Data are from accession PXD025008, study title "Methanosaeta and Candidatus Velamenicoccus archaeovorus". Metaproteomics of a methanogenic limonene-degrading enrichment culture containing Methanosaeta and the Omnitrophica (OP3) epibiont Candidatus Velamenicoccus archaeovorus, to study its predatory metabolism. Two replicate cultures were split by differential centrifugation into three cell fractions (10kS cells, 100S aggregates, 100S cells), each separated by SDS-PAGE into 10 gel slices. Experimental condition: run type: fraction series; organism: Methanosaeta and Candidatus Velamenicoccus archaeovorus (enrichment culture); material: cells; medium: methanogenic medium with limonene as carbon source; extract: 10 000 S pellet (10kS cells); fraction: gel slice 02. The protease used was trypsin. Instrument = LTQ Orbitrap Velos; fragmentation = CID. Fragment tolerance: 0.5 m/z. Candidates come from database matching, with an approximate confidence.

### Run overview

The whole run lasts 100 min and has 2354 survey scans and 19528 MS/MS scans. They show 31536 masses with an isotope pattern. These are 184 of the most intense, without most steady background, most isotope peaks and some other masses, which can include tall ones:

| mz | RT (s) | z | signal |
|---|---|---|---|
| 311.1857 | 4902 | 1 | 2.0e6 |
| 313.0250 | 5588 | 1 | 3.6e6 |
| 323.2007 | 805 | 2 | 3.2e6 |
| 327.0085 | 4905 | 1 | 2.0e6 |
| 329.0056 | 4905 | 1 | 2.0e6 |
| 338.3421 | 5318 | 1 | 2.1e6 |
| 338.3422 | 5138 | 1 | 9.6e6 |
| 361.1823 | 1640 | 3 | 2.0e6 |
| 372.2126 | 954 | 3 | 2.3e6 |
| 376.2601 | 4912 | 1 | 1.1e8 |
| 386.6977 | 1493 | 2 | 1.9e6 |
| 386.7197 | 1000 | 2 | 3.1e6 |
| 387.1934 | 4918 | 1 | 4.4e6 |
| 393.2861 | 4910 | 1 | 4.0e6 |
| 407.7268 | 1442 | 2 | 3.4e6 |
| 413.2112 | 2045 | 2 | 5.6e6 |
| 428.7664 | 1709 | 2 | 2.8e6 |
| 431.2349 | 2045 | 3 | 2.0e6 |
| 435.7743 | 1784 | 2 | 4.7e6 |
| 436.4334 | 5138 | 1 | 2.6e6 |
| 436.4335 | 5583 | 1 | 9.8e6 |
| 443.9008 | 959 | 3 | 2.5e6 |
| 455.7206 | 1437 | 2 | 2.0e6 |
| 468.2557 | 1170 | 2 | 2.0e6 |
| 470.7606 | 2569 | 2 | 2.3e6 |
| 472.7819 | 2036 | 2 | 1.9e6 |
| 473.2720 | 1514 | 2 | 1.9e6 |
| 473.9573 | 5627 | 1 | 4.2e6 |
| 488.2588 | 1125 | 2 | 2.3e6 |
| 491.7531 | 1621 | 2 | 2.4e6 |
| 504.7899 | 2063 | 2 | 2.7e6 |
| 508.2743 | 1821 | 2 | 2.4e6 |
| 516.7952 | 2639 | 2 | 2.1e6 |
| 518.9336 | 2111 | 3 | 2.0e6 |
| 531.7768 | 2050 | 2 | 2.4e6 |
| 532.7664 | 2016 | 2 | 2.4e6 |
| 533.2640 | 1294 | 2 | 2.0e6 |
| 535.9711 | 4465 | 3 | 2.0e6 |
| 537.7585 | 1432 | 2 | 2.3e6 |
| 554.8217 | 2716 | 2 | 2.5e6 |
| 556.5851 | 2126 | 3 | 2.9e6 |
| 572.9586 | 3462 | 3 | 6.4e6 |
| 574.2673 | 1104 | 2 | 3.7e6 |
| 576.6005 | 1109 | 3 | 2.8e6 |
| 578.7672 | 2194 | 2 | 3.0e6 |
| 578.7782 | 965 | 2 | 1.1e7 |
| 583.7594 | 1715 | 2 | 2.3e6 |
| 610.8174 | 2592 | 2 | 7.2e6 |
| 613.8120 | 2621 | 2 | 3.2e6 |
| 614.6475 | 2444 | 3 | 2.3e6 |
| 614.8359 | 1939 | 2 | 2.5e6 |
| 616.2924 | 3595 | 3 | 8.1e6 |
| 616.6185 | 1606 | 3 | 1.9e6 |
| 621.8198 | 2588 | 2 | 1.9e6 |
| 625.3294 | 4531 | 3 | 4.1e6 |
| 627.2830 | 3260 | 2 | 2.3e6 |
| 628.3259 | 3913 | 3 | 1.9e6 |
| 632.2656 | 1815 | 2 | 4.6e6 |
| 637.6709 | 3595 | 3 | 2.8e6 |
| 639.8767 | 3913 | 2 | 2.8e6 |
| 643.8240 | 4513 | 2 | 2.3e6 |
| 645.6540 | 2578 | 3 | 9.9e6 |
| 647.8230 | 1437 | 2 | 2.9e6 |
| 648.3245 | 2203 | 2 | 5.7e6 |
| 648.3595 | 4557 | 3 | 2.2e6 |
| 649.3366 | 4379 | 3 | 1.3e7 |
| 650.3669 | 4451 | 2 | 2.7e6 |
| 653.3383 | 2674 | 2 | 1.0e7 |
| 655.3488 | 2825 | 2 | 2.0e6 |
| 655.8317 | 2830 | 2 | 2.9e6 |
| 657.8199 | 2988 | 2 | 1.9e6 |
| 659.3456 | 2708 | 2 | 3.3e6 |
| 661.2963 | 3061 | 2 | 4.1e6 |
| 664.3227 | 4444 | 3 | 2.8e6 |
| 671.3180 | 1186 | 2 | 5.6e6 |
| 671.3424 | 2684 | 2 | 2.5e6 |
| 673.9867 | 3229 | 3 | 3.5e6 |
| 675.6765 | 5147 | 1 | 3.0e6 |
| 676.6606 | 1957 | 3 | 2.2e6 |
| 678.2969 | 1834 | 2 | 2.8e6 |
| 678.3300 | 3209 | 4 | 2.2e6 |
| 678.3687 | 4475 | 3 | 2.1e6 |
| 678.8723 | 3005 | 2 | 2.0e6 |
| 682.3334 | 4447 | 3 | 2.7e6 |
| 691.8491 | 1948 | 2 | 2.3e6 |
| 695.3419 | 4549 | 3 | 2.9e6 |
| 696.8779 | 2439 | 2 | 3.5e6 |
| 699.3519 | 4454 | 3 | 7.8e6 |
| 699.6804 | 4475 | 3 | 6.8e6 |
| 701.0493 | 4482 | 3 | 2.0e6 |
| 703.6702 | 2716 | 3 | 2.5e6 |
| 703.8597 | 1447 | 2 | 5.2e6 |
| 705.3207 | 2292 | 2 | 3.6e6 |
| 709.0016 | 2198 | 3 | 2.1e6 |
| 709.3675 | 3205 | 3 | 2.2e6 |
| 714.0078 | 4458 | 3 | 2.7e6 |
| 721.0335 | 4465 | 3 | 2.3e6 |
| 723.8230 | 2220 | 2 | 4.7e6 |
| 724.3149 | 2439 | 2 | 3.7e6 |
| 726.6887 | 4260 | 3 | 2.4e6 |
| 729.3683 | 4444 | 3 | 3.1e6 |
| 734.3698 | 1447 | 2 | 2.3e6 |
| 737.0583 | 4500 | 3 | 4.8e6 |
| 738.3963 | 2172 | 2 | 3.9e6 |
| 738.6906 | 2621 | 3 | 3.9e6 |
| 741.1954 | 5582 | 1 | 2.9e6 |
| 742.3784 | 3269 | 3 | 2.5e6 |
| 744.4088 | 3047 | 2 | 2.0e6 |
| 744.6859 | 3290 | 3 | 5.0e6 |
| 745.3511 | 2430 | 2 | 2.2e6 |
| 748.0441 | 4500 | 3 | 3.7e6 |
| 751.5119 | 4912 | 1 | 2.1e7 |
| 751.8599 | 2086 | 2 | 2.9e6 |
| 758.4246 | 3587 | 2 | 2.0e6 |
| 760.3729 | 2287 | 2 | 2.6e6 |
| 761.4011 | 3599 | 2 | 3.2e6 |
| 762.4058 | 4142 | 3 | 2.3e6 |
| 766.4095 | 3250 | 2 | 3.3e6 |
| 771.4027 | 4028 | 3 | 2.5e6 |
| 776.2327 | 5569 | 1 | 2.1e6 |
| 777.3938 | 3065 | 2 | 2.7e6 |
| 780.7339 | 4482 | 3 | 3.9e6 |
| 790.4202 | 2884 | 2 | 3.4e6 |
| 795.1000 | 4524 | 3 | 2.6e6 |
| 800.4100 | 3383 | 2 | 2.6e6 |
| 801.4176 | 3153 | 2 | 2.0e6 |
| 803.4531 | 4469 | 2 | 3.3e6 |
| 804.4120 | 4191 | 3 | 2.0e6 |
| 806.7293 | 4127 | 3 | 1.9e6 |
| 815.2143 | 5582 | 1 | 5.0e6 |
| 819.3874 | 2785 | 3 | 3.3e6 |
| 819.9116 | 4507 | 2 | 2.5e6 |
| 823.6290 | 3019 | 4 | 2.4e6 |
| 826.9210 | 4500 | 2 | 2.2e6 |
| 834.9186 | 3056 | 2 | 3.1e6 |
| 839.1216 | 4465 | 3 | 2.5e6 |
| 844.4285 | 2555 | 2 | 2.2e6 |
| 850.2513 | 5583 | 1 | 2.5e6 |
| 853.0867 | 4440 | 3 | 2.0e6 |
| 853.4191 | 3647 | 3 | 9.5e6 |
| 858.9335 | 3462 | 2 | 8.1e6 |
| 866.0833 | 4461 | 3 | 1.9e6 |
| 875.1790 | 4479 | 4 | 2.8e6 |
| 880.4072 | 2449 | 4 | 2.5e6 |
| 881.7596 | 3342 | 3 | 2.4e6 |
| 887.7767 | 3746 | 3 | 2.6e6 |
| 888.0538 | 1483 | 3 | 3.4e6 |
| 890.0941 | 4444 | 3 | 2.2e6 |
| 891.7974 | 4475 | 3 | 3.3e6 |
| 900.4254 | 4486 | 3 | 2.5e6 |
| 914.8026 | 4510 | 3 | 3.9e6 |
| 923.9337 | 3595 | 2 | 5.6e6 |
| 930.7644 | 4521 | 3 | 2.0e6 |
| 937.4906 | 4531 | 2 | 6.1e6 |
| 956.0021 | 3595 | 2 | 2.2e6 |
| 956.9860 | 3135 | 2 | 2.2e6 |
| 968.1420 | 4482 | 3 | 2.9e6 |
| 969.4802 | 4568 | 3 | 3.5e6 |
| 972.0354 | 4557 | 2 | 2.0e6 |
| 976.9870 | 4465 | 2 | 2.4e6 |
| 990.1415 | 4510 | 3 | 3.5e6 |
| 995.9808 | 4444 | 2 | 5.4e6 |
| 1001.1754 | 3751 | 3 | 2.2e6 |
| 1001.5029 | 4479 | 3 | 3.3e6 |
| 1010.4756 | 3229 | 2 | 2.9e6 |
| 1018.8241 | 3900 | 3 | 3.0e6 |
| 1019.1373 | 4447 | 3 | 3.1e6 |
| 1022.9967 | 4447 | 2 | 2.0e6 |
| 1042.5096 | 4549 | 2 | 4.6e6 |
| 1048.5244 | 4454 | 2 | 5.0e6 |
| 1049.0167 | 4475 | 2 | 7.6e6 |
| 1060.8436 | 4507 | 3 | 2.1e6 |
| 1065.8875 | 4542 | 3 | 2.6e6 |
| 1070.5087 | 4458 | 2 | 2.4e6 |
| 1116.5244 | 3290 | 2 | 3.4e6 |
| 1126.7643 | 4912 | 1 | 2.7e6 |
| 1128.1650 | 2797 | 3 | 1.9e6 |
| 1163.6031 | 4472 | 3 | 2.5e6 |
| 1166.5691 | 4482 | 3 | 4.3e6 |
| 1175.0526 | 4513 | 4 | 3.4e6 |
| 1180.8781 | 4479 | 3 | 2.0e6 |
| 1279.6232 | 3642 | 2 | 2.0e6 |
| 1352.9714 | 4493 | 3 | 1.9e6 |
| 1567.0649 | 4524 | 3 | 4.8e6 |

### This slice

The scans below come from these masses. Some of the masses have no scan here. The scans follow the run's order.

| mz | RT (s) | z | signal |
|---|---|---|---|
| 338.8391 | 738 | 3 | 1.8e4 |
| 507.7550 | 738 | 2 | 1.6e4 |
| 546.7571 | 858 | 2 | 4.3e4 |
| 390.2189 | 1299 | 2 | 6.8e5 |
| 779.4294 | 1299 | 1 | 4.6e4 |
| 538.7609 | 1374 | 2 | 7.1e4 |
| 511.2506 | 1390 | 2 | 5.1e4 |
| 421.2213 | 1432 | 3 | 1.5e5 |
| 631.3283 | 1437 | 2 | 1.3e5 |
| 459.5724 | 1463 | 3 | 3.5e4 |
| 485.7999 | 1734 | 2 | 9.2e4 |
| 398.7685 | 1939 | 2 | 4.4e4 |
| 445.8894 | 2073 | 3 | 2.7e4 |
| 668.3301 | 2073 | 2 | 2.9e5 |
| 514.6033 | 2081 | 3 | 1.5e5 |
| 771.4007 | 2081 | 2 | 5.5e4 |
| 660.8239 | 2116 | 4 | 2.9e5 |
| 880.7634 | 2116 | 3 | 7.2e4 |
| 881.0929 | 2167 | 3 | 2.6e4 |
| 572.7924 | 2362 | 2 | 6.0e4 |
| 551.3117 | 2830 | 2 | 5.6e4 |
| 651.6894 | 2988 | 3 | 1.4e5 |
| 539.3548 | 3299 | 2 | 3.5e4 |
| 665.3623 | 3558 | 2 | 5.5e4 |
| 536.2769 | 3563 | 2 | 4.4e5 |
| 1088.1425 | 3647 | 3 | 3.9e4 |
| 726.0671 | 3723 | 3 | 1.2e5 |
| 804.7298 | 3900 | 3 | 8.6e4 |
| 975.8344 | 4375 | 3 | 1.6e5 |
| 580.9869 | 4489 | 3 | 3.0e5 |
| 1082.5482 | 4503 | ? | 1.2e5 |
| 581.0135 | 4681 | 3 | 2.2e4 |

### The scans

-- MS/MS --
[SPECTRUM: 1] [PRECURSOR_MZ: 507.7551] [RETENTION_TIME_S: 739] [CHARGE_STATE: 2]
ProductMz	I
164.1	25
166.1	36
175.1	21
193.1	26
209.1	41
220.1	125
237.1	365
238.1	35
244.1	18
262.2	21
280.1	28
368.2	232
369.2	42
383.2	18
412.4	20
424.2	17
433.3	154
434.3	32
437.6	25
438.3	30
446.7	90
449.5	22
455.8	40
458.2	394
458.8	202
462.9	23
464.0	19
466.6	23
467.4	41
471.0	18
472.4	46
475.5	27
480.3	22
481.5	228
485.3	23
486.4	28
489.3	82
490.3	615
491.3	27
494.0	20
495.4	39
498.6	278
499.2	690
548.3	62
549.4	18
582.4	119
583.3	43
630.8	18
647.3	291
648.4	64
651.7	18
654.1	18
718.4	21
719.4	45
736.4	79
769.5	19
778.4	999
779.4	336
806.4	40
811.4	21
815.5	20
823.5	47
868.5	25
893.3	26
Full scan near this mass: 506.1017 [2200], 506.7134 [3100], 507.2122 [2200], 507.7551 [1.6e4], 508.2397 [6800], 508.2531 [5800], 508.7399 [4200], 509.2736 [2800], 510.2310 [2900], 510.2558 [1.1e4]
ID: VHMVDTQGK
Confidence: 0.99
Lower-ranked matches: none
Peak assignments: 778.4 (y7), 499.2 (prec-H2O^2), 458.2 (y8^2), 237.1 (b2), 779.4 (y7 iso1), 647.3 (y6), 368.2 (b3), 433.3 (y4), 220.1 (b2-NH3), 582.4 (b5), 648.4 (y6 iso1), 548.3 (y5), 583.3 (b5 iso1), 369.2 (b3 iso1), 467.4 (b4), 209.1 (a2), 434.3 (y4 iso1), 868.5 (b8), 811.4 (b7), 549.4 (y5 iso1)

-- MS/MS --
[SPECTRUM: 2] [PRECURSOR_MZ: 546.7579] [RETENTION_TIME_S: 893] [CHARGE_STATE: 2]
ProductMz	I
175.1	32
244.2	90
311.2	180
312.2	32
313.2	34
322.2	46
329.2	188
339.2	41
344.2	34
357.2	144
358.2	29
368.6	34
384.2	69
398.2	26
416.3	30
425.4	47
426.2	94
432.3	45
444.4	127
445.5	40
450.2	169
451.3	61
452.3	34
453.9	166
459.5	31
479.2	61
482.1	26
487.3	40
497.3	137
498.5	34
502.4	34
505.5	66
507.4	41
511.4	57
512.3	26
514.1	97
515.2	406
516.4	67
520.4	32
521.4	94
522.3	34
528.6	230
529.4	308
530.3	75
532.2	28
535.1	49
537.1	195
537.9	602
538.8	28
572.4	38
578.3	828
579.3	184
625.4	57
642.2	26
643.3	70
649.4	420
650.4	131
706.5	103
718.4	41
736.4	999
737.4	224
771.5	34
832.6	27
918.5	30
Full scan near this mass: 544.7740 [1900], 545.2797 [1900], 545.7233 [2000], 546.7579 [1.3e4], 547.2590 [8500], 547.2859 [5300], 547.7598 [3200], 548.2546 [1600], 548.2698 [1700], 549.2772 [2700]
ID: ADGLSAGAQM[+15.9949]R
Confidence: 0.99
Lower-ranked matches: none
Peak assignments: 736.4 (y7), 578.3 (y5), 537.9 (prec-H2O^2), 649.4 (y6), 515.2 (b6), 737.4 (y7 iso1), 329.2 (a4), 579.3 (y5 iso1), 450.2 (y3), 453.9 (y9^2), 357.2 (b4), 497.3 (b6-H2O), 650.4 (y6 iso1), 426.2 (b5-H2O), 521.4 (y4), 244.2 (b3), 643.3 (b8), 451.3 (y3 iso1), 625.4 (b8-H2O), 322.2 (y2), 432.3 (y3-H2O), 718.4 (y7-H2O), 339.2 (b4-H2O), 487.3 (a6), 572.4 (b7), 522.3 (y4 iso1), 498.5 (b6-H2O iso1), 771.5 (b9), 918.5 (b10), 358.2 (b4 iso1)

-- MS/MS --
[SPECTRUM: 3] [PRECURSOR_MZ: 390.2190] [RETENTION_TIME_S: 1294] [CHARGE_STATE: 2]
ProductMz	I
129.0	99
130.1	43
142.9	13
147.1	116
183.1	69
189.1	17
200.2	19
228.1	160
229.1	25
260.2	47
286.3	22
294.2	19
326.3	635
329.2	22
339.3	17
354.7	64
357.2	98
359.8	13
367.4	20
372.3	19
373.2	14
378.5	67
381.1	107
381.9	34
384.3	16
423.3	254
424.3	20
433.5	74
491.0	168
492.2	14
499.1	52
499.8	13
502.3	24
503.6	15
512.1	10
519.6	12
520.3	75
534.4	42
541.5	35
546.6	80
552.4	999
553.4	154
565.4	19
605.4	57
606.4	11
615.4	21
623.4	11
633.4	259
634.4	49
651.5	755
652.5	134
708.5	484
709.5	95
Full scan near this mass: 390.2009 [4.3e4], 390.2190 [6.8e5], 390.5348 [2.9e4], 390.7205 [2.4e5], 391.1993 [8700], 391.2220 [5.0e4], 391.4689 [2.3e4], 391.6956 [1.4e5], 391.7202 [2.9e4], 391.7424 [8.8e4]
ID: AGVEYIK
Confidence: 0.99
Lower-ranked matches: none
Peak assignments: 552.4 (y4), 651.5 (y5), 326.3 (y5^2), 708.5 (y6), 633.4 (b6), 423.3 (y3), 228.1 (b3), 553.4 (y4 iso1), 652.5 (y5 iso1), 147.1 (y1), 381.1 (prec-H2O^2), 129.0 (b2), 357.2 (b4), 709.5 (y6 iso1), 520.3 (b5), 354.7 (y6^2), 605.4 (a6), 260.2 (y2), 534.4 (y4-H2O), 502.3 (b5-H2O), 329.2 (a4), 615.4 (b6-H2O), 424.3 (y3 iso1)

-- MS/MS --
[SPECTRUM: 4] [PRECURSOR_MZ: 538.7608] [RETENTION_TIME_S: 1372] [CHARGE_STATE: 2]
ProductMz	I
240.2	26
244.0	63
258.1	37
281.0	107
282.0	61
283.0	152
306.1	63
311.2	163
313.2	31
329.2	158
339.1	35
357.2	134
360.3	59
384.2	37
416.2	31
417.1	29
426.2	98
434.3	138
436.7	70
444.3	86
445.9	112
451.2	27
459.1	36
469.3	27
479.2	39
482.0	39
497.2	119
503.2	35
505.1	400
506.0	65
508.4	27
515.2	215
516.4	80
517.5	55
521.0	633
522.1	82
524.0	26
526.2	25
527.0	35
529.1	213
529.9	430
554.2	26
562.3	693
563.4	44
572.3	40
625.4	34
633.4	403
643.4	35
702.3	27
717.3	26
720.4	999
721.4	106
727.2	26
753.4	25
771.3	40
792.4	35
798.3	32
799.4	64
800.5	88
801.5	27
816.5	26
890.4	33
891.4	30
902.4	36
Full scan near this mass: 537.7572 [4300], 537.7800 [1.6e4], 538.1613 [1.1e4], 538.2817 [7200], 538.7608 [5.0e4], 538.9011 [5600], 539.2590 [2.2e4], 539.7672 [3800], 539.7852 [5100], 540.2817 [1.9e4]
Relative to scan 2, this peptide measures about 15.99 Da lighter. Shared peaks include that scan's b3, b4, b6, b7, b8 and b9. Shifted by that mass: that scan's b10 to 902.4, y2 to 306.1, y3 to 434.3, y5 to 562.3, y6 to 633.4.
ID: ADGLSAGAQMR
Confidence: 0.99
Lower-ranked matches: none
Peak assignments: 720.4 (y7), 562.3 (y5), 529.9 (prec-H2O^2), 633.4 (y6), 515.2 (b6), 329.2 (a4), 434.3 (y3), 357.2 (b4), 497.2 (b6-H2O), 445.9 (y9^2), 721.4 (y7 iso1), 426.2 (b5-H2O), 444.3 (b5), 516.4 (b6 iso1), 306.1 (y2), 244.0 (b3), 563.4 (y5 iso1), 771.3 (b9), 572.3 (b7), 902.4 (b10), 339.1 (b4-H2O), 643.4 (b8), 625.4 (b8-H2O), 890.4 (y9), 702.3 (y7-H2O), 554.2 (b7-H2O), 816.5 (y8-NH3), 753.4 (b9-H2O)

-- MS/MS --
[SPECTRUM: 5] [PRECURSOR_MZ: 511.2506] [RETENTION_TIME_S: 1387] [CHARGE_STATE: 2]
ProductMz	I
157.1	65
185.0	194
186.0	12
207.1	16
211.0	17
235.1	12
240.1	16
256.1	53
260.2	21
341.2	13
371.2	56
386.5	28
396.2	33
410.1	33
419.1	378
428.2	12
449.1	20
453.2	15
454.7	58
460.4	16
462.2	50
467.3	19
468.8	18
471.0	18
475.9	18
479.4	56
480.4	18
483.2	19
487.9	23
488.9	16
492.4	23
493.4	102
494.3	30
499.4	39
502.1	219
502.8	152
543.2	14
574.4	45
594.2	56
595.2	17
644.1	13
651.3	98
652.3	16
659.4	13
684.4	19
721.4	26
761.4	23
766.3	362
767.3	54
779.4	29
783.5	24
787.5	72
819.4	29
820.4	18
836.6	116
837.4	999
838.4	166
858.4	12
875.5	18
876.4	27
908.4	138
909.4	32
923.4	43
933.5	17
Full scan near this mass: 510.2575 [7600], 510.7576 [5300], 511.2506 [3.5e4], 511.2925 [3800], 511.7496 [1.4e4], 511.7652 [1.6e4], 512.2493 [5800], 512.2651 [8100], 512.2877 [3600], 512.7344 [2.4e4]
ID: IAAN[+0.9840]GDFANK
Confidence: 0.99
Lower-ranked matches: none
Peak assignments: 837.4 (y8), 419.1 (y8^2), 766.3 (y7), 502.1 (prec-H2O^2), 185.0 (b2), 838.4 (y8 iso1), 908.4 (y9), 651.3 (y6), 157.1 (a2), 454.7 (y9^2), 594.2 (y5), 371.2 (b4), 767.3 (y7 iso1), 256.1 (b3), 462.2 (y4-NH3), 909.4 (y9 iso1), 819.4 (y8-H2O), 761.4 (b8), 595.2 (y5 iso1), 652.3 (y6 iso1)

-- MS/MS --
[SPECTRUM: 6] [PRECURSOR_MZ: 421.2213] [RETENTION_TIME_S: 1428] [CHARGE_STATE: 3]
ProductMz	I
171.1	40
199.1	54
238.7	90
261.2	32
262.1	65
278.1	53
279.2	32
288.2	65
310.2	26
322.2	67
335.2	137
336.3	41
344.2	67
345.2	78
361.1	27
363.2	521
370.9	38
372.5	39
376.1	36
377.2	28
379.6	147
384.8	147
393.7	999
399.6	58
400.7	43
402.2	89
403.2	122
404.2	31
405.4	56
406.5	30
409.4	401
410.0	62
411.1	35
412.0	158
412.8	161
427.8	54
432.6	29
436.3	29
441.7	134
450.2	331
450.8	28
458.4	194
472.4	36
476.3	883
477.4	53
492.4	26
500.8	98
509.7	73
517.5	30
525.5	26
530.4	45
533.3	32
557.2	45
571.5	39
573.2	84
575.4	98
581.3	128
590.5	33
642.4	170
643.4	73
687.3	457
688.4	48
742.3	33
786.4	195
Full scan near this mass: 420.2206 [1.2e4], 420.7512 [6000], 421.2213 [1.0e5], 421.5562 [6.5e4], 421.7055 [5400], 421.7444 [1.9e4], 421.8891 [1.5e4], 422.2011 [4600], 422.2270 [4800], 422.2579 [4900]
ID: REDATNVLTSR
Confidence: 0.99
Lower-ranked matches: none
Peak assignments: 393.7 (b7^2), 476.3 (y4), 363.2 (y3), 687.3 (b6), 450.2 (b8^2), 786.4 (b7), 458.4 (y4-H2O), 384.8 (b7-H2O^2), 335.2 (b6-H2O^2), 575.4 (y5), 500.8 (b9^2), 238.7 (y4^2), 573.2 (b5), 344.2 (b6^2), 262.1 (y2), 288.2 (y5^2), 477.4 (y4 iso1), 688.4 (b6 iso1), 472.4 (b4)

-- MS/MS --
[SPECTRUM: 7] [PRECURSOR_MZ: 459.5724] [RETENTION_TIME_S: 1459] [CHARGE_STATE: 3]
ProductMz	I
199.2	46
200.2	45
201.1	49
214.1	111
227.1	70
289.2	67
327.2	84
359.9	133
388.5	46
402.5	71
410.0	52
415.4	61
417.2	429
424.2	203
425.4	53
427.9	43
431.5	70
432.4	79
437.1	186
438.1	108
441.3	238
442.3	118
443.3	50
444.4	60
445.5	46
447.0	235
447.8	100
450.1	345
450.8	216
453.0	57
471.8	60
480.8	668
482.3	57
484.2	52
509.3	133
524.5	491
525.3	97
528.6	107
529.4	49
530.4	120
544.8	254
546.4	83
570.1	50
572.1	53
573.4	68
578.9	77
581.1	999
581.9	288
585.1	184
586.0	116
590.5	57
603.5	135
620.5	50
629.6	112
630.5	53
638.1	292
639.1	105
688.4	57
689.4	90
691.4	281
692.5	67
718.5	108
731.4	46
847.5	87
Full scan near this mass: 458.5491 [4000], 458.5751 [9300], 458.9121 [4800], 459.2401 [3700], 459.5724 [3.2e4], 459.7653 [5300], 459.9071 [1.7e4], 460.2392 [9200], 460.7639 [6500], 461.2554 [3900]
ID: HPGLGAQDAIGAGGR
Confidence: 0.99
Lower-ranked matches: none
Peak assignments: 480.8 (b10^2), 417.2 (y5), 544.8 (b12^2), 424.2 (b9^2), 509.3 (b11^2), 530.4 (y6), 214.1 (y2-H2O), 847.5 (b9), 573.4 (b13^2), 289.2 (y3), 444.4 (b5-H2O), 620.5 (y14^2)

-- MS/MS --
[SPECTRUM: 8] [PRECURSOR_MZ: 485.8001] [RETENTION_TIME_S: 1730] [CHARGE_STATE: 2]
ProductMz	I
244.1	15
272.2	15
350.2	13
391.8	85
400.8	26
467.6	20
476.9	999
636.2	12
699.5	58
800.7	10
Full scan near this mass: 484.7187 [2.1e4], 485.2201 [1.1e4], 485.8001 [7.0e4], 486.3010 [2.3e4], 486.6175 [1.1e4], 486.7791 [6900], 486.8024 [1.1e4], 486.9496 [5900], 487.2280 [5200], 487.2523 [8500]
ID: LGTPTVVVGK
Confidence: 0.60
Lower-ranked matches: anything else 0.40
Peak assignments: 476.9 (prec-H2O^2), 391.8 (y8-H2O^2), 699.5 (y7), 400.8 (y8^2), 272.2 (b3)

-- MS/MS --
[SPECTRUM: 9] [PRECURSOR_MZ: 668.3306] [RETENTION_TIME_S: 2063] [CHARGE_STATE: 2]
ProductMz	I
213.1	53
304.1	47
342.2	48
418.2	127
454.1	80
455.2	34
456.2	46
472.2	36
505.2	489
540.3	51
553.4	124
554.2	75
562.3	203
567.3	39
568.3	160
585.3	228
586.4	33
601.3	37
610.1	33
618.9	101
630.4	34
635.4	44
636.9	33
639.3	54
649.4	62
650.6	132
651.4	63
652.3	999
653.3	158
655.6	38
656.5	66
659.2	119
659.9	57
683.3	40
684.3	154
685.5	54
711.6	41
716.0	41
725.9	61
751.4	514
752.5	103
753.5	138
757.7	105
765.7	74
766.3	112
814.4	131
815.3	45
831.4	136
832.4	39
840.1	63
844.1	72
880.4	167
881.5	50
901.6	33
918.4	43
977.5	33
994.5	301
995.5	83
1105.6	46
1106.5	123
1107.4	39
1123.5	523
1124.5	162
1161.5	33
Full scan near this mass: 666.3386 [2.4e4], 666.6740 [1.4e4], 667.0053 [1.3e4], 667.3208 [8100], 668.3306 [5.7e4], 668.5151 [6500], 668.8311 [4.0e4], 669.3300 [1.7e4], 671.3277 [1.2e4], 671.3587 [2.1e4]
ID: VIENEVFSNER
Confidence: 0.99
Lower-ranked matches: none
Peak assignments: 652.3 (y5), 1123.5 (y9), 751.4 (y6), 505.2 (y4), 994.5 (y8), 585.3 (b5), 562.3 (y9^2), 880.4 (y7), 1124.5 (y9 iso1), 568.3 (b5-NH3), 653.3 (y5 iso1), 684.3 (b6), 831.4 (b7), 814.4 (b7-NH3), 418.2 (y3), 553.4 (y9-H2O^2), 1106.5 (y9-NH3), 659.2 (prec-H2O^2), 752.5 (y6 iso1), 618.9 (y10^2), 995.5 (y8 iso1), 685.5 (b6 iso1), 213.1 (b2), 881.5 (y7 iso1), 342.2 (b3), 304.1 (y2), 456.2 (b4), 1105.6 (y9-H2O), 815.3 (b7-NH3 iso1), 918.4 (b8), 832.4 (b7 iso1), 1107.4 (y9-NH3 iso1), 567.3 (b5-H2O), 586.4 (b5 iso1), 1161.5 (b10), 977.5 (y8-NH3)

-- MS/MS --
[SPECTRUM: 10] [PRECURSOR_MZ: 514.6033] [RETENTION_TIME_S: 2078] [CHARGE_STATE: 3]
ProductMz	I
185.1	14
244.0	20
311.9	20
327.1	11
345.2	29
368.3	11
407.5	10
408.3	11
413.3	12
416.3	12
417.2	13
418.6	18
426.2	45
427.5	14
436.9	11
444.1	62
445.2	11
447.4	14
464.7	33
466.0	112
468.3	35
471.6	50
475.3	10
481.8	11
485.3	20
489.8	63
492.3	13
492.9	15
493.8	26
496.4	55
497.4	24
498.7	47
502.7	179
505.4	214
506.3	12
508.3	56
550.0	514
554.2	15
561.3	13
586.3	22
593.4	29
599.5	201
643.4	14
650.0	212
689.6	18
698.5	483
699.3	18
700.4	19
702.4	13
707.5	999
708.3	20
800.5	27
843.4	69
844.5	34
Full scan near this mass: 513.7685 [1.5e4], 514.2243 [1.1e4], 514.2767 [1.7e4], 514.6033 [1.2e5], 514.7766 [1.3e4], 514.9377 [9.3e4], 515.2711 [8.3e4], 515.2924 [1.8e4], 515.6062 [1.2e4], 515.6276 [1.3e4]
ID: GADTVYVVDHPQLK
Confidence: 0.99
Lower-ranked matches: none
Peak assignments: 707.5 (y12^2), 550.0 (y9^2), 698.5 (b13^2), 650.0 (y11^2), 599.5 (y10^2), 466.0 (y12-H2O^3), 444.1 (b5), 426.2 (b5-H2O), 345.2 (b4), 445.2 (b5 iso1)

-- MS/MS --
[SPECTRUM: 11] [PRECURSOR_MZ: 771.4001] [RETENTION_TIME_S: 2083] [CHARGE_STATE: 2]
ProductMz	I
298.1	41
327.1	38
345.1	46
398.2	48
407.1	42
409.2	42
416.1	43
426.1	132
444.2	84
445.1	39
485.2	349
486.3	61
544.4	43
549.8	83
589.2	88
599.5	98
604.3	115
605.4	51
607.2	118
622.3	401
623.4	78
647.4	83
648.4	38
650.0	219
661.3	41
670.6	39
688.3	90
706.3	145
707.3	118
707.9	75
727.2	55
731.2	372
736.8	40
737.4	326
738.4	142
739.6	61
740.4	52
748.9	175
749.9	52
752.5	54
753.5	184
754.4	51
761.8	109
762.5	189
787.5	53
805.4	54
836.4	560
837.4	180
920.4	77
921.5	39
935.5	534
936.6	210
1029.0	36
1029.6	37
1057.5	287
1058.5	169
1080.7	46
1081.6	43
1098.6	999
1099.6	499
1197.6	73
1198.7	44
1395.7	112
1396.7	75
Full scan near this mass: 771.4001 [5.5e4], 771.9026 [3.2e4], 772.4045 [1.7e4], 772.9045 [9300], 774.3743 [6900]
The same neutral mass as scan 10, at another charge and at about the same time. Shared peaks include that scan's b4, b5, y9^2, y10^2 and y11^2.
ID: GADTVYVVDHPQLK
Confidence: 0.99
Lower-ranked matches: none
Peak assignments: 1098.6 (y9), 836.4 (y7), 935.5 (y8), 1099.6 (y9 iso1), 622.3 (y5), 485.2 (y4), 737.4 (y6), 1057.5 (b10), 650.0 (y11^2), 936.6 (y8 iso1), 762.5 (prec-H2O^2), 837.4 (y7 iso1), 1058.5 (b10 iso1), 706.3 (b7), 738.4 (y6 iso1), 426.1 (b5-H2O), 607.2 (b6), 604.3 (y5-H2O), 1395.7 (b13 or y12-H2O), 599.5 (y10^2), 688.3 (b7-H2O), 589.2 (b6-H2O), 444.2 (b5), 549.8 (y9^2), 623.4 (y5 iso1), 920.4 (b9), 1197.6 (y10), 486.3 (y4 iso1), 805.4 (b8), 787.5 (b8-H2O), 345.1 (b4), 1080.7 (y9-H2O), 1198.7 (y10 iso1), 416.1 (a5), 921.5 (b9 iso1), 327.1 (b4-H2O)

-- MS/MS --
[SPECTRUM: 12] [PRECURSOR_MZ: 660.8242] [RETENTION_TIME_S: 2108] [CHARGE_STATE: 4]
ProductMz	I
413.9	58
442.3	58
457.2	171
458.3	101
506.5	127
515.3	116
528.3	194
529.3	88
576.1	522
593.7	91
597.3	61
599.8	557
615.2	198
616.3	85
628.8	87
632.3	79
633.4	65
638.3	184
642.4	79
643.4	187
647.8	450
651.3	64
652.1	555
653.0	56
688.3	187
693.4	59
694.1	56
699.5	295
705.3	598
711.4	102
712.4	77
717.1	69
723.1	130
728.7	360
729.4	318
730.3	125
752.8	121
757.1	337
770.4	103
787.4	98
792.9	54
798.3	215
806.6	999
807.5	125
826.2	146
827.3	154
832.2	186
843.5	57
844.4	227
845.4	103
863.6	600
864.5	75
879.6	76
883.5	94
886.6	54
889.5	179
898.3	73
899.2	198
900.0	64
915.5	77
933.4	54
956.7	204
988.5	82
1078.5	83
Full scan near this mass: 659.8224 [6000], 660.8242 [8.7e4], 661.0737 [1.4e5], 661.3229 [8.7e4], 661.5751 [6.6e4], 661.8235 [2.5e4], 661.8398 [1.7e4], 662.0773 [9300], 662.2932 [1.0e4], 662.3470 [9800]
ID: INKEDVAISVKEEGVNADNSAAHTE
Confidence: 0.99
Lower-ranked matches: none
Peak assignments: 806.6 (b15^2), 863.6 (b16^2), 705.3 (b20^3), 599.8 (b17^3 or b11^2), 576.1 (b16^3), 728.7 (b13^2), 757.1 (b14^2), 729.4 (y7), 699.5 (b6), 844.4 (y8), 956.7 (b18^2), 899.2 (b17^2), 615.2 (y6), 528.3 (y5), 457.2 (y4), 730.3 (y7 iso1), 515.3 (y10^2), 845.4 (y8 iso1), 770.4 (b7), 711.4 (y7-H2O), 883.5 (b8), 529.3 (y5 iso1), 616.3 (y6 iso1), 1078.5 (y21^2), 915.5 (y9), 879.6 (y17^2), 898.3 (y9-NH3), 597.3 (y6-H2O), 442.3 (b8^2)

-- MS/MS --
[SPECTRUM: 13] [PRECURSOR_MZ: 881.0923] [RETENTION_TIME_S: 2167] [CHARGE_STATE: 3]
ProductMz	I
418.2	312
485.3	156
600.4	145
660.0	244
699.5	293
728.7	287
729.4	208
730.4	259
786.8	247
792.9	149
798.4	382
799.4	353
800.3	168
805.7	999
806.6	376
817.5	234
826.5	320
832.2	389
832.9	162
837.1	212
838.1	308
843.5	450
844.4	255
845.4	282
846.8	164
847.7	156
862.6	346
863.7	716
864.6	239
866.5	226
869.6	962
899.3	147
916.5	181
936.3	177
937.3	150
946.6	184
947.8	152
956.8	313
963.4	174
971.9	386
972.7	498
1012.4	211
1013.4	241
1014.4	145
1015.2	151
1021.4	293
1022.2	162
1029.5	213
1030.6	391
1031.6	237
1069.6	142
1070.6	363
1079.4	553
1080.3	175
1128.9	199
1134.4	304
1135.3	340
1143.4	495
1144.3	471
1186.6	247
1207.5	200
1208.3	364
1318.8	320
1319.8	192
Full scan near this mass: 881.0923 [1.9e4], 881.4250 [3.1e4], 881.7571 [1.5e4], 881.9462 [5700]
Against scan 12, the neutral mass is about 0.99 Da heavier. The peaks in common include that scan's b6, b13^2, b16^2 and b18^2.
ID: INKEDVAISVKEEGVNADN[+0.9840]SAAHTE
Confidence: 0.55
Lower-ranked matches: INKEDVAISVKEEGVN[+0.9840]ADNSAAHTE 0.25; anything else 0.20
Peak assignments (top candidate): 805.7 (y23^3), 863.7 (b16^2), 1079.4 (y21^2), 1143.4 (y22^2), 843.5 (y24^3), 1030.6 (y10), 832.2 (b24^3), 971.9 (y19^2), 956.8 (b18^2), 699.5 (b6), 1021.4 (y20^2), 728.7 (b13^2), 845.4 (y8), 730.4 (y7), 1186.6 (y12), 786.8 (y15^2), 1031.6 (y10 iso1), 866.5 (b8-NH3), 1012.4 (y10-H2O or y20-H2O^2), 1207.5 (y23^2), 1128.9 (b22^2), 916.5 (y9), 936.3 (y18^2), 485.3 (b4), 899.3 (b17^2 or y9-NH3), 600.4 (b5), 1069.6 (b10)

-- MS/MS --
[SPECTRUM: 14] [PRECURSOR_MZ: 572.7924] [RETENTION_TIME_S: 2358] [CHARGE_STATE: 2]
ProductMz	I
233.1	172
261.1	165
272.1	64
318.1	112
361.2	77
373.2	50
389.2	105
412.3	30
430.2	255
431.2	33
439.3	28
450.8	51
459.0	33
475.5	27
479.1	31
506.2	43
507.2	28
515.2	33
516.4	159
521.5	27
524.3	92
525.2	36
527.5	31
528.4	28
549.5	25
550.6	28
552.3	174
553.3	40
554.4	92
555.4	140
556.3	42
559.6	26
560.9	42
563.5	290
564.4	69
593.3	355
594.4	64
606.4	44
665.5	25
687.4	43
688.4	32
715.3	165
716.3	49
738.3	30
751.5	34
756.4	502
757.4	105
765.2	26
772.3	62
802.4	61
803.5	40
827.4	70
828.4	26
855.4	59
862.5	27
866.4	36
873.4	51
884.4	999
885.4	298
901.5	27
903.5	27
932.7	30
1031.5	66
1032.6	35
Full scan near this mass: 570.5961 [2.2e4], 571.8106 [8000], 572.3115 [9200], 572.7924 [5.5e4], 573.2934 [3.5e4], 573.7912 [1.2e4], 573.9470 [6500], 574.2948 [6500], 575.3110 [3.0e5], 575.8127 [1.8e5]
ID: IFGAYYGTPR
Confidence: 0.99
Lower-ranked matches: none
Peak assignments: 884.4 (y8), 756.4 (y6), 593.3 (y5), 885.4 (y8 iso1), 563.5 (prec-H2O^2), 430.2 (y4), 552.3 (b5), 233.1 (a2), 261.1 (b2), 715.3 (b6), 516.4 (y9^2), 318.1 (b3), 389.2 (b4), 757.4 (y6 iso1), 524.3 (a5), 361.2 (a4), 827.4 (y7), 1031.5 (y9), 272.1 (y2), 594.4 (y5 iso1), 772.3 (b7), 855.4 (b8-H2O), 873.4 (b8), 373.2 (y3), 716.3 (b6 iso1), 553.3 (b5 iso1), 866.4 (y8-H2O), 1032.6 (y9 iso1), 431.2 (y4 iso1), 738.3 (y6-H2O), 828.4 (y7 iso1)

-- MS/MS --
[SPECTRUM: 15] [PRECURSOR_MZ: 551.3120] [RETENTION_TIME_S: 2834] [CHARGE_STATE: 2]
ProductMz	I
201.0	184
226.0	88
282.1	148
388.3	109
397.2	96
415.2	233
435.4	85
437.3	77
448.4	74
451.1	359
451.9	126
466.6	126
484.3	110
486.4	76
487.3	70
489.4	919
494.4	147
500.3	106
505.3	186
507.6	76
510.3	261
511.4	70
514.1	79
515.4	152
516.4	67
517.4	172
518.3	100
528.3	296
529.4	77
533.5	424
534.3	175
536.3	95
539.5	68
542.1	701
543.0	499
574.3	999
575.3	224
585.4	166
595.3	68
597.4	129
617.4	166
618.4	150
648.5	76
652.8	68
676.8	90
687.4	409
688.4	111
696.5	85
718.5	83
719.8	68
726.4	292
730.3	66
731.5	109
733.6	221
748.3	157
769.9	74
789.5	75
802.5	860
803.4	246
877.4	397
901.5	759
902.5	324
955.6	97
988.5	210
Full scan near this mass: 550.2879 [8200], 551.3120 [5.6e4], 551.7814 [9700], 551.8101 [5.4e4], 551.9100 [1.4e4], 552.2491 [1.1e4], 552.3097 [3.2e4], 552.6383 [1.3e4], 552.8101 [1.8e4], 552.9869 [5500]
ID: LSVDLGELQK
Confidence: 0.99
Lower-ranked matches: none
Peak assignments: 574.3 (y5), 802.5 (y7), 901.5 (y8), 542.1 (prec-H2O^2), 687.4 (y6), 451.1 (y8^2), 902.5 (y8 iso1), 528.3 (b5), 510.3 (b5-H2O), 803.4 (y7 iso1), 415.2 (b4), 575.3 (y5 iso1), 988.5 (y9), 201.0 (b2), 517.4 (y4), 585.4 (b6), 282.1 (b3-H2O), 688.4 (y6 iso1), 388.3 (y3), 500.3 (y4-NH3 or a5), 955.6 (b9), 397.2 (b4-H2O), 696.5 (b7-H2O), 529.4 (b5 iso1), 511.4 (b5-H2O iso1)

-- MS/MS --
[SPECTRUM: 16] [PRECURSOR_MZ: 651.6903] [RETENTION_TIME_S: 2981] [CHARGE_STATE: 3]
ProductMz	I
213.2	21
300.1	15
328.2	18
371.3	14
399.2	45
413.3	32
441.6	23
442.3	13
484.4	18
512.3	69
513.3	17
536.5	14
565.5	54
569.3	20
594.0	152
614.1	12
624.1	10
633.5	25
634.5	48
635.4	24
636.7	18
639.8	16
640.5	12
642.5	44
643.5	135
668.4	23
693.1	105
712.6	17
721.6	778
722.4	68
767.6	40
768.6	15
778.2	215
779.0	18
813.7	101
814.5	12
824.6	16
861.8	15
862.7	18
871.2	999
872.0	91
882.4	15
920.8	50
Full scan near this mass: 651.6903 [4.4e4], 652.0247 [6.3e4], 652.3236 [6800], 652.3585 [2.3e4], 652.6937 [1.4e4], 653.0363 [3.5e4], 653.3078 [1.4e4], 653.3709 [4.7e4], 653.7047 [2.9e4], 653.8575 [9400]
ID: IVDAIGVVGGTNIQFAHNK
Confidence: 0.99
Lower-ranked matches: none
Peak assignments: 871.2 (y17^2), 721.6 (y14^2), 778.2 (y15^2), 594.0 (y11^2), 643.5 (y12^2), 693.1 (y13^2), 813.7 (y16^2), 512.3 (b5), 565.5 (y10^2), 920.8 (y18^2), 634.5 (y12-H2O^2), 399.2 (b4), 767.6 (b8), 668.4 (b7), 213.2 (b2), 513.3 (b5 iso1), 768.6 (b8 iso1)

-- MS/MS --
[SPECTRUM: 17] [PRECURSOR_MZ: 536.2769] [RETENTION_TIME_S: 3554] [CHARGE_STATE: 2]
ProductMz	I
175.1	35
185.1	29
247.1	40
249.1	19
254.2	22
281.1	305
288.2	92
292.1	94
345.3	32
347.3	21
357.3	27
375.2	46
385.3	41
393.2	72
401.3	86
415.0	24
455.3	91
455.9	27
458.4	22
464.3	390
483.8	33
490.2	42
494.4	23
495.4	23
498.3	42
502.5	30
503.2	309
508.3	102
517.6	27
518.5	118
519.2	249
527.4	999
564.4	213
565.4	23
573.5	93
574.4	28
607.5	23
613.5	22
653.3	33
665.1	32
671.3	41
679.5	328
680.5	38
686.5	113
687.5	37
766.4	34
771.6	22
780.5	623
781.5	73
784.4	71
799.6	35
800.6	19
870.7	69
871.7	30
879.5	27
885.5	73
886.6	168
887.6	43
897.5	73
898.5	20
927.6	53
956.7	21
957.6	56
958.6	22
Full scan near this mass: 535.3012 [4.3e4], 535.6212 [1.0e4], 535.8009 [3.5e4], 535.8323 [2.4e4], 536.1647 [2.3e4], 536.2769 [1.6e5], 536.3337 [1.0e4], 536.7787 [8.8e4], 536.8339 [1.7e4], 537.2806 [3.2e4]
ID: SGFTDYLLR
Confidence: 0.99
Lower-ranked matches: none
Peak assignments: 527.4 (prec-H2O^2), 780.5 (y6), 464.3 (y7^2), 679.5 (y5), 564.4 (y4), 508.3 (b5), 292.1 (b3), 288.2 (y2), 455.3 (y7-H2O^2), 401.3 (y3), 781.5 (y6 iso1), 897.5 (b8), 393.2 (b4), 784.4 (b7), 927.6 (y7), 375.2 (b4-H2O), 490.2 (b5-H2O), 671.3 (b6), 680.5 (y5 iso1), 175.1 (y1), 766.4 (b7-H2O), 653.3 (b6-H2O), 879.5 (b8-H2O), 565.4 (y4 iso1), 898.5 (b8 iso1)

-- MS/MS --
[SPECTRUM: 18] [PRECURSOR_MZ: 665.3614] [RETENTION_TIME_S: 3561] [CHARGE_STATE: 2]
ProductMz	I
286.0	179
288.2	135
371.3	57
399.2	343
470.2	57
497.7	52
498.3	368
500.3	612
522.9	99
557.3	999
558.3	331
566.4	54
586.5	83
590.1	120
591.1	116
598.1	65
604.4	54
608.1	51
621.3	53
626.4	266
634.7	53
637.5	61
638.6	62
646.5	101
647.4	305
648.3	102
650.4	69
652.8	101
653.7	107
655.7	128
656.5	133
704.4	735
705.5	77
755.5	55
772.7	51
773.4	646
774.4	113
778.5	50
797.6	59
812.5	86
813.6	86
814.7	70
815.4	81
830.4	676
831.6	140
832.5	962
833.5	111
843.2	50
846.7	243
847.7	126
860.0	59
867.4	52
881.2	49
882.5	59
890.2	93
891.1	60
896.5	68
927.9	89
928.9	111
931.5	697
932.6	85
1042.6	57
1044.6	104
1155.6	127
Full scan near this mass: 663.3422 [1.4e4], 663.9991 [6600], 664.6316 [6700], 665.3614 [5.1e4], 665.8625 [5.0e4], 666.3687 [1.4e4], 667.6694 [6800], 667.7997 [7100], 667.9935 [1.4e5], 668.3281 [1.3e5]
ID: DVALVQFGPDIR
Confidence: 0.99
Lower-ranked matches: none
Peak assignments: 557.3 (y5), 832.5 (y7), 704.4 (y6), 931.5 (y8), 830.4 (b8), 773.4 (b7), 500.3 (y4), 498.3 (b5), 399.2 (b4), 558.3 (y5 iso1), 626.4 (b6), 286.0 (b3), 831.6 (b8 iso1), 288.2 (y2), 656.5 (prec-H2O^2), 1155.6 (b11), 774.4 (b7 iso1), 833.5 (y7 iso1), 1044.6 (y9), 522.9 (y9^2), 812.5 (b8-H2O), 932.6 (y8 iso1), 815.4 (y7-NH3), 705.5 (y6 iso1), 1042.6 (b10), 470.2 (a5), 371.3 (a4), 755.5 (b7-H2O)

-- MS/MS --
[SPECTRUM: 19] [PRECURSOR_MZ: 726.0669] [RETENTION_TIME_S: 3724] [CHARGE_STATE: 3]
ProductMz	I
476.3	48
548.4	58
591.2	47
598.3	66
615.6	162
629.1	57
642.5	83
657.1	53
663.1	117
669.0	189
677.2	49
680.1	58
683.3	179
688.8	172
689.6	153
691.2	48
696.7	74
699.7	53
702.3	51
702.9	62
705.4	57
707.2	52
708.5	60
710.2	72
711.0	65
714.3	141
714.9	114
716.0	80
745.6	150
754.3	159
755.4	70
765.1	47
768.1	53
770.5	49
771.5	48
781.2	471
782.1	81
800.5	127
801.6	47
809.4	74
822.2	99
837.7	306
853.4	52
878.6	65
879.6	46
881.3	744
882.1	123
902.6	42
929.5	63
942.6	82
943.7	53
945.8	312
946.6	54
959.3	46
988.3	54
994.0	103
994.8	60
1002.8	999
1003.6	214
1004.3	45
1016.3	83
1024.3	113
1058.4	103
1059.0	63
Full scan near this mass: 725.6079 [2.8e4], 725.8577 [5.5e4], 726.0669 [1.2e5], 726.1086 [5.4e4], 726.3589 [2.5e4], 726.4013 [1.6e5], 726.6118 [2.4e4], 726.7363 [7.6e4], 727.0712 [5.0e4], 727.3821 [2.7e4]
ID: ATNESIALFGDKEASGIVLLK
Confidence: 0.99
Lower-ranked matches: none
Peak assignments: 1002.8 (y19^2), 881.3 (y17^2), 781.2 (y15^2), 945.8 (y18^2), 837.7 (y16^2), 669.0 (y19^3), 688.8 (b13^2 or y13^2), 615.6 (y12^2 or b12-H2O^2), 745.6 (y14^2), 800.5 (y8), 642.5 (y6), 598.3 (b6-H2O), 801.6 (y8 iso1), 902.6 (b18^2)

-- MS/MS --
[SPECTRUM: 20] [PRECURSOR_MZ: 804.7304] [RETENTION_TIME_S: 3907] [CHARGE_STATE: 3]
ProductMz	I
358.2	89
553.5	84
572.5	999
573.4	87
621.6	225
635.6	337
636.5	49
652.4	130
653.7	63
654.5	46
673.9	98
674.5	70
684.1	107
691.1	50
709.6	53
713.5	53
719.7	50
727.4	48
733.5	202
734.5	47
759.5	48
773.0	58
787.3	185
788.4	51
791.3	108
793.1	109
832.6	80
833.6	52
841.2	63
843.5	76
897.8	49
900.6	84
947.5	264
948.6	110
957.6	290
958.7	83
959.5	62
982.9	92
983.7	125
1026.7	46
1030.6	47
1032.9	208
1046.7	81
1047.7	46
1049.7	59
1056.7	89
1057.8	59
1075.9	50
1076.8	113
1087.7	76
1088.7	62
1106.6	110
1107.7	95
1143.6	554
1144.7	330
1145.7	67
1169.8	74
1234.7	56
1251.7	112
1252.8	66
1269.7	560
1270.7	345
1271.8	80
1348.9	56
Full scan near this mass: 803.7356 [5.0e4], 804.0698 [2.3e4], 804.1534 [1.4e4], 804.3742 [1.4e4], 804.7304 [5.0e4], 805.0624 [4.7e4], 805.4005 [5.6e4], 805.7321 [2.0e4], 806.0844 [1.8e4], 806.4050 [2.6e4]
ID: VYFHYPIEGYPVDVDAVVSDK
Confidence: 0.99
Lower-ranked matches: none
Peak assignments: 572.5 (y11^2), 1269.7 (b10), 1143.6 (y11), 1270.7 (b10 iso1), 635.6 (b10^2), 1144.7 (y11 iso1), 947.5 (y9), 1032.9 (b18^2), 733.5 (y7), 1251.7 (b10-H2O), 948.6 (y9 iso1), 1106.6 (b9), 791.3 (b13^2), 684.1 (b11^2), 1107.7 (b9 iso1), 982.9 (b17^2), 1046.7 (y10), 832.6 (y8), 1252.8 (b10-H2O iso1), 1049.7 (b8), 833.6 (y8 iso1), 734.5 (y7 iso1), 1047.7 (y10 iso1)

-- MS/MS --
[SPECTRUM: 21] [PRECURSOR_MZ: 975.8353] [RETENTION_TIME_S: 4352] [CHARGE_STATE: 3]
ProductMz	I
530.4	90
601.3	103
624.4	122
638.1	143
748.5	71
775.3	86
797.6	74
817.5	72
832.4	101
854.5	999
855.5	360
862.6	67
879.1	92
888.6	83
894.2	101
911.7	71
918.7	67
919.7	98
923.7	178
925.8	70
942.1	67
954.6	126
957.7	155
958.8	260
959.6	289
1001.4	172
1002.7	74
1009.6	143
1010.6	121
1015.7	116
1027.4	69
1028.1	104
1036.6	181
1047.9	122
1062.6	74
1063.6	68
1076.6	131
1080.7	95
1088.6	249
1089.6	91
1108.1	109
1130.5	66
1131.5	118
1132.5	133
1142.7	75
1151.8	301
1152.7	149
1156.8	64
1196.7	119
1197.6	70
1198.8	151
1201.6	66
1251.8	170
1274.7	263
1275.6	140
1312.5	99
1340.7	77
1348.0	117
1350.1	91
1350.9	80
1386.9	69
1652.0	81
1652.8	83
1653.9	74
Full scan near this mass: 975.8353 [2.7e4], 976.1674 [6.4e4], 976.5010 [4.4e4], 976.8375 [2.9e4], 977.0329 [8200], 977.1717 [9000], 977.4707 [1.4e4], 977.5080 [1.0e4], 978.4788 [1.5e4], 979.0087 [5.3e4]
ID: no confident match

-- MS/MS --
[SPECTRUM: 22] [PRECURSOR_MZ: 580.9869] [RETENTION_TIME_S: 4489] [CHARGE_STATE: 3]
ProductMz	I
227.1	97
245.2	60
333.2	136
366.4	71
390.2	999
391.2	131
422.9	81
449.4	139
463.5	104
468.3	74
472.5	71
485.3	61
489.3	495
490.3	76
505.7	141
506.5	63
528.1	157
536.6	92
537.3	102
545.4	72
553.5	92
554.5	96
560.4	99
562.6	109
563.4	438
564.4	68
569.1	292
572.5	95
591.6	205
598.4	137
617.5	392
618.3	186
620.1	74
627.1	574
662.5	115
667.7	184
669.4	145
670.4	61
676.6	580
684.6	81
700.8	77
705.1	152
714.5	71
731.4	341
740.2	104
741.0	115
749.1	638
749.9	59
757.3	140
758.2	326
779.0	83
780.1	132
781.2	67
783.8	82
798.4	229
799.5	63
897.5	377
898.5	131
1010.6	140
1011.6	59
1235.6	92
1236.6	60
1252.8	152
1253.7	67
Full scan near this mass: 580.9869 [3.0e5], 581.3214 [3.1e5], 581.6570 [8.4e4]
ID: IIEELAEVLNGAVGASR
Confidence: 0.99
Lower-ranked matches: none
Peak assignments: 390.2 (y4), 749.1 (y15-H2O^2), 676.6 (b13^2), 627.1 (b12^2), 489.3 (y5), 617.5 (y7), 897.5 (b8), 731.4 (y8), 758.2 (y15^2), 798.4 (b7), 591.6 (b11^2), 618.3 (y7 iso1), 705.1 (b14^2), 1252.8 (b12), 669.4 (b6), 505.7 (b9^2), 1010.6 (b9), 449.4 (b8^2), 598.4 (b5), 333.2 (y3), 898.5 (b8 iso1), 391.2 (y4 iso1), 463.5 (y10-H2O^2), 560.4 (y6), 227.1 (b2), 572.5 (y12^2), 536.6 (y11^2), 783.8 (b16^2), 422.9 (y9^2), 684.6 (y14-H2O^2), 490.3 (y5 iso1), 468.3 (b4-NH3), 366.4 (y8^2), 714.5 (y8-NH3), 472.5 (y10^2), 1253.7 (b12 iso1), 799.5 (b7 iso1), 485.3 (b4), 670.4 (b6 iso1), 1011.6 (b9 iso1)

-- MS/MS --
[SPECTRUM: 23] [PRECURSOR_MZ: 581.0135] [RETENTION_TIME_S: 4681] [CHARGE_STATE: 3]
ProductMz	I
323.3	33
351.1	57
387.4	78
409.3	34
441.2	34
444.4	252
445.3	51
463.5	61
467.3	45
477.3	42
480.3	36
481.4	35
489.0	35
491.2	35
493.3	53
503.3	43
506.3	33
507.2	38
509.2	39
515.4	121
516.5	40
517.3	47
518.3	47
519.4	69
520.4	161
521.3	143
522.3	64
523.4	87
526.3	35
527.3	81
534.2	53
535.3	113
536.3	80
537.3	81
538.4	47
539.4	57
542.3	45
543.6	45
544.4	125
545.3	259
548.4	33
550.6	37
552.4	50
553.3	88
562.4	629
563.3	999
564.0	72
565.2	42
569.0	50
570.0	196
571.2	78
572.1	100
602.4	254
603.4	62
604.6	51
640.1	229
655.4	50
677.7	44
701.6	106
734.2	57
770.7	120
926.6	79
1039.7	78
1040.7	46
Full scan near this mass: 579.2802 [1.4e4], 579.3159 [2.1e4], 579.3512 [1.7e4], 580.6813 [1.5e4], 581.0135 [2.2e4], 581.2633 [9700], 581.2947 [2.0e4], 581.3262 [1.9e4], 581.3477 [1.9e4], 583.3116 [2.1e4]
ID: TVIDLIVDGLVSAGIVR selected as M+1
Confidence: 0.99
Lower-ranked matches: none
Peak assignments: 602.4 (y6), 444.4 (y4), 640.1 (b13-H2O^2), 570.0 (b11^2), 520.4 (b10^2), 515.4 (y5), 770.7 (y15^2), 701.6 (y7), 926.6 (b9), 1039.7 (b10), 387.4 (y3), 603.4 (y6 iso1), 445.3 (y4 iso1), 655.4 (b6), 1040.7 (b10 iso1), 543.6 (y11^2), 516.5 (y5 iso1)

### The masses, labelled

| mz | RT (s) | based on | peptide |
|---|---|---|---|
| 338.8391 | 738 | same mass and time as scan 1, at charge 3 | VHMVDTQGK |
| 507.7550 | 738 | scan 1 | VHMVDTQGK |
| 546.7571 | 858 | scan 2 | ADGLSAGAQM[+15.9949]R |
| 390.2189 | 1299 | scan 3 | AGVEYIK |
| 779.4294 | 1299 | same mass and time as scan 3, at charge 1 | AGVEYIK |
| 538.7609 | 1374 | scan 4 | ADGLSAGAQMR |
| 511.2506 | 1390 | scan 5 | IAAN[+0.9840]GDFANK |
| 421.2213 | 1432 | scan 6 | REDATNVLTSR |
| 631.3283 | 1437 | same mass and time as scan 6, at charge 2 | REDATNVLTSR |
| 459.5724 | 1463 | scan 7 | HPGLGAQDAIGAGGR |
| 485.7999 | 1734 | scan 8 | LGTPTVVVGK (uncertain) |
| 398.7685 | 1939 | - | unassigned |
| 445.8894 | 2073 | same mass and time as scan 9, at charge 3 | VIENEVFSNER |
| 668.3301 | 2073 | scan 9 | VIENEVFSNER |
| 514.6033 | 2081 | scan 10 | GADTVYVVDHPQLK |
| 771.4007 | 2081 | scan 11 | GADTVYVVDHPQLK |
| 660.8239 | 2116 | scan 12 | INKEDVAISVKEEGVNADNSAAHTE |
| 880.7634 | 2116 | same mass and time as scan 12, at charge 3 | INKEDVAISVKEEGVNADNSAAHTE |
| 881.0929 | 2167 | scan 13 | INKEDVAISVKEEGVNADN[+0.9840]SAAHTE (uncertain) |
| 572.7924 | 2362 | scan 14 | IFGAYYGTPR |
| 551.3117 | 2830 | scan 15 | LSVDLGELQK |
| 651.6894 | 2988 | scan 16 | IVDAIGVVGGTNIQFAHNK |
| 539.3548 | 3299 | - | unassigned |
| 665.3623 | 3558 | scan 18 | DVALVQFGPDIR |
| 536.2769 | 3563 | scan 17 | SGFTDYLLR |
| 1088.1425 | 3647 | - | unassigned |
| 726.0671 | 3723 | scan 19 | ATNESIALFGDKEASGIVLLK |
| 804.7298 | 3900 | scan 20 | VYFHYPIEGYPVDVDAVVSDK |
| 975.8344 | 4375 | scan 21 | unassigned |
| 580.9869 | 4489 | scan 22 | IIEELAEVLNGAVGASR |
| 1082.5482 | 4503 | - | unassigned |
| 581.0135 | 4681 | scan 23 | TVIDLIVDGLVSAGIVR selected as M+1 |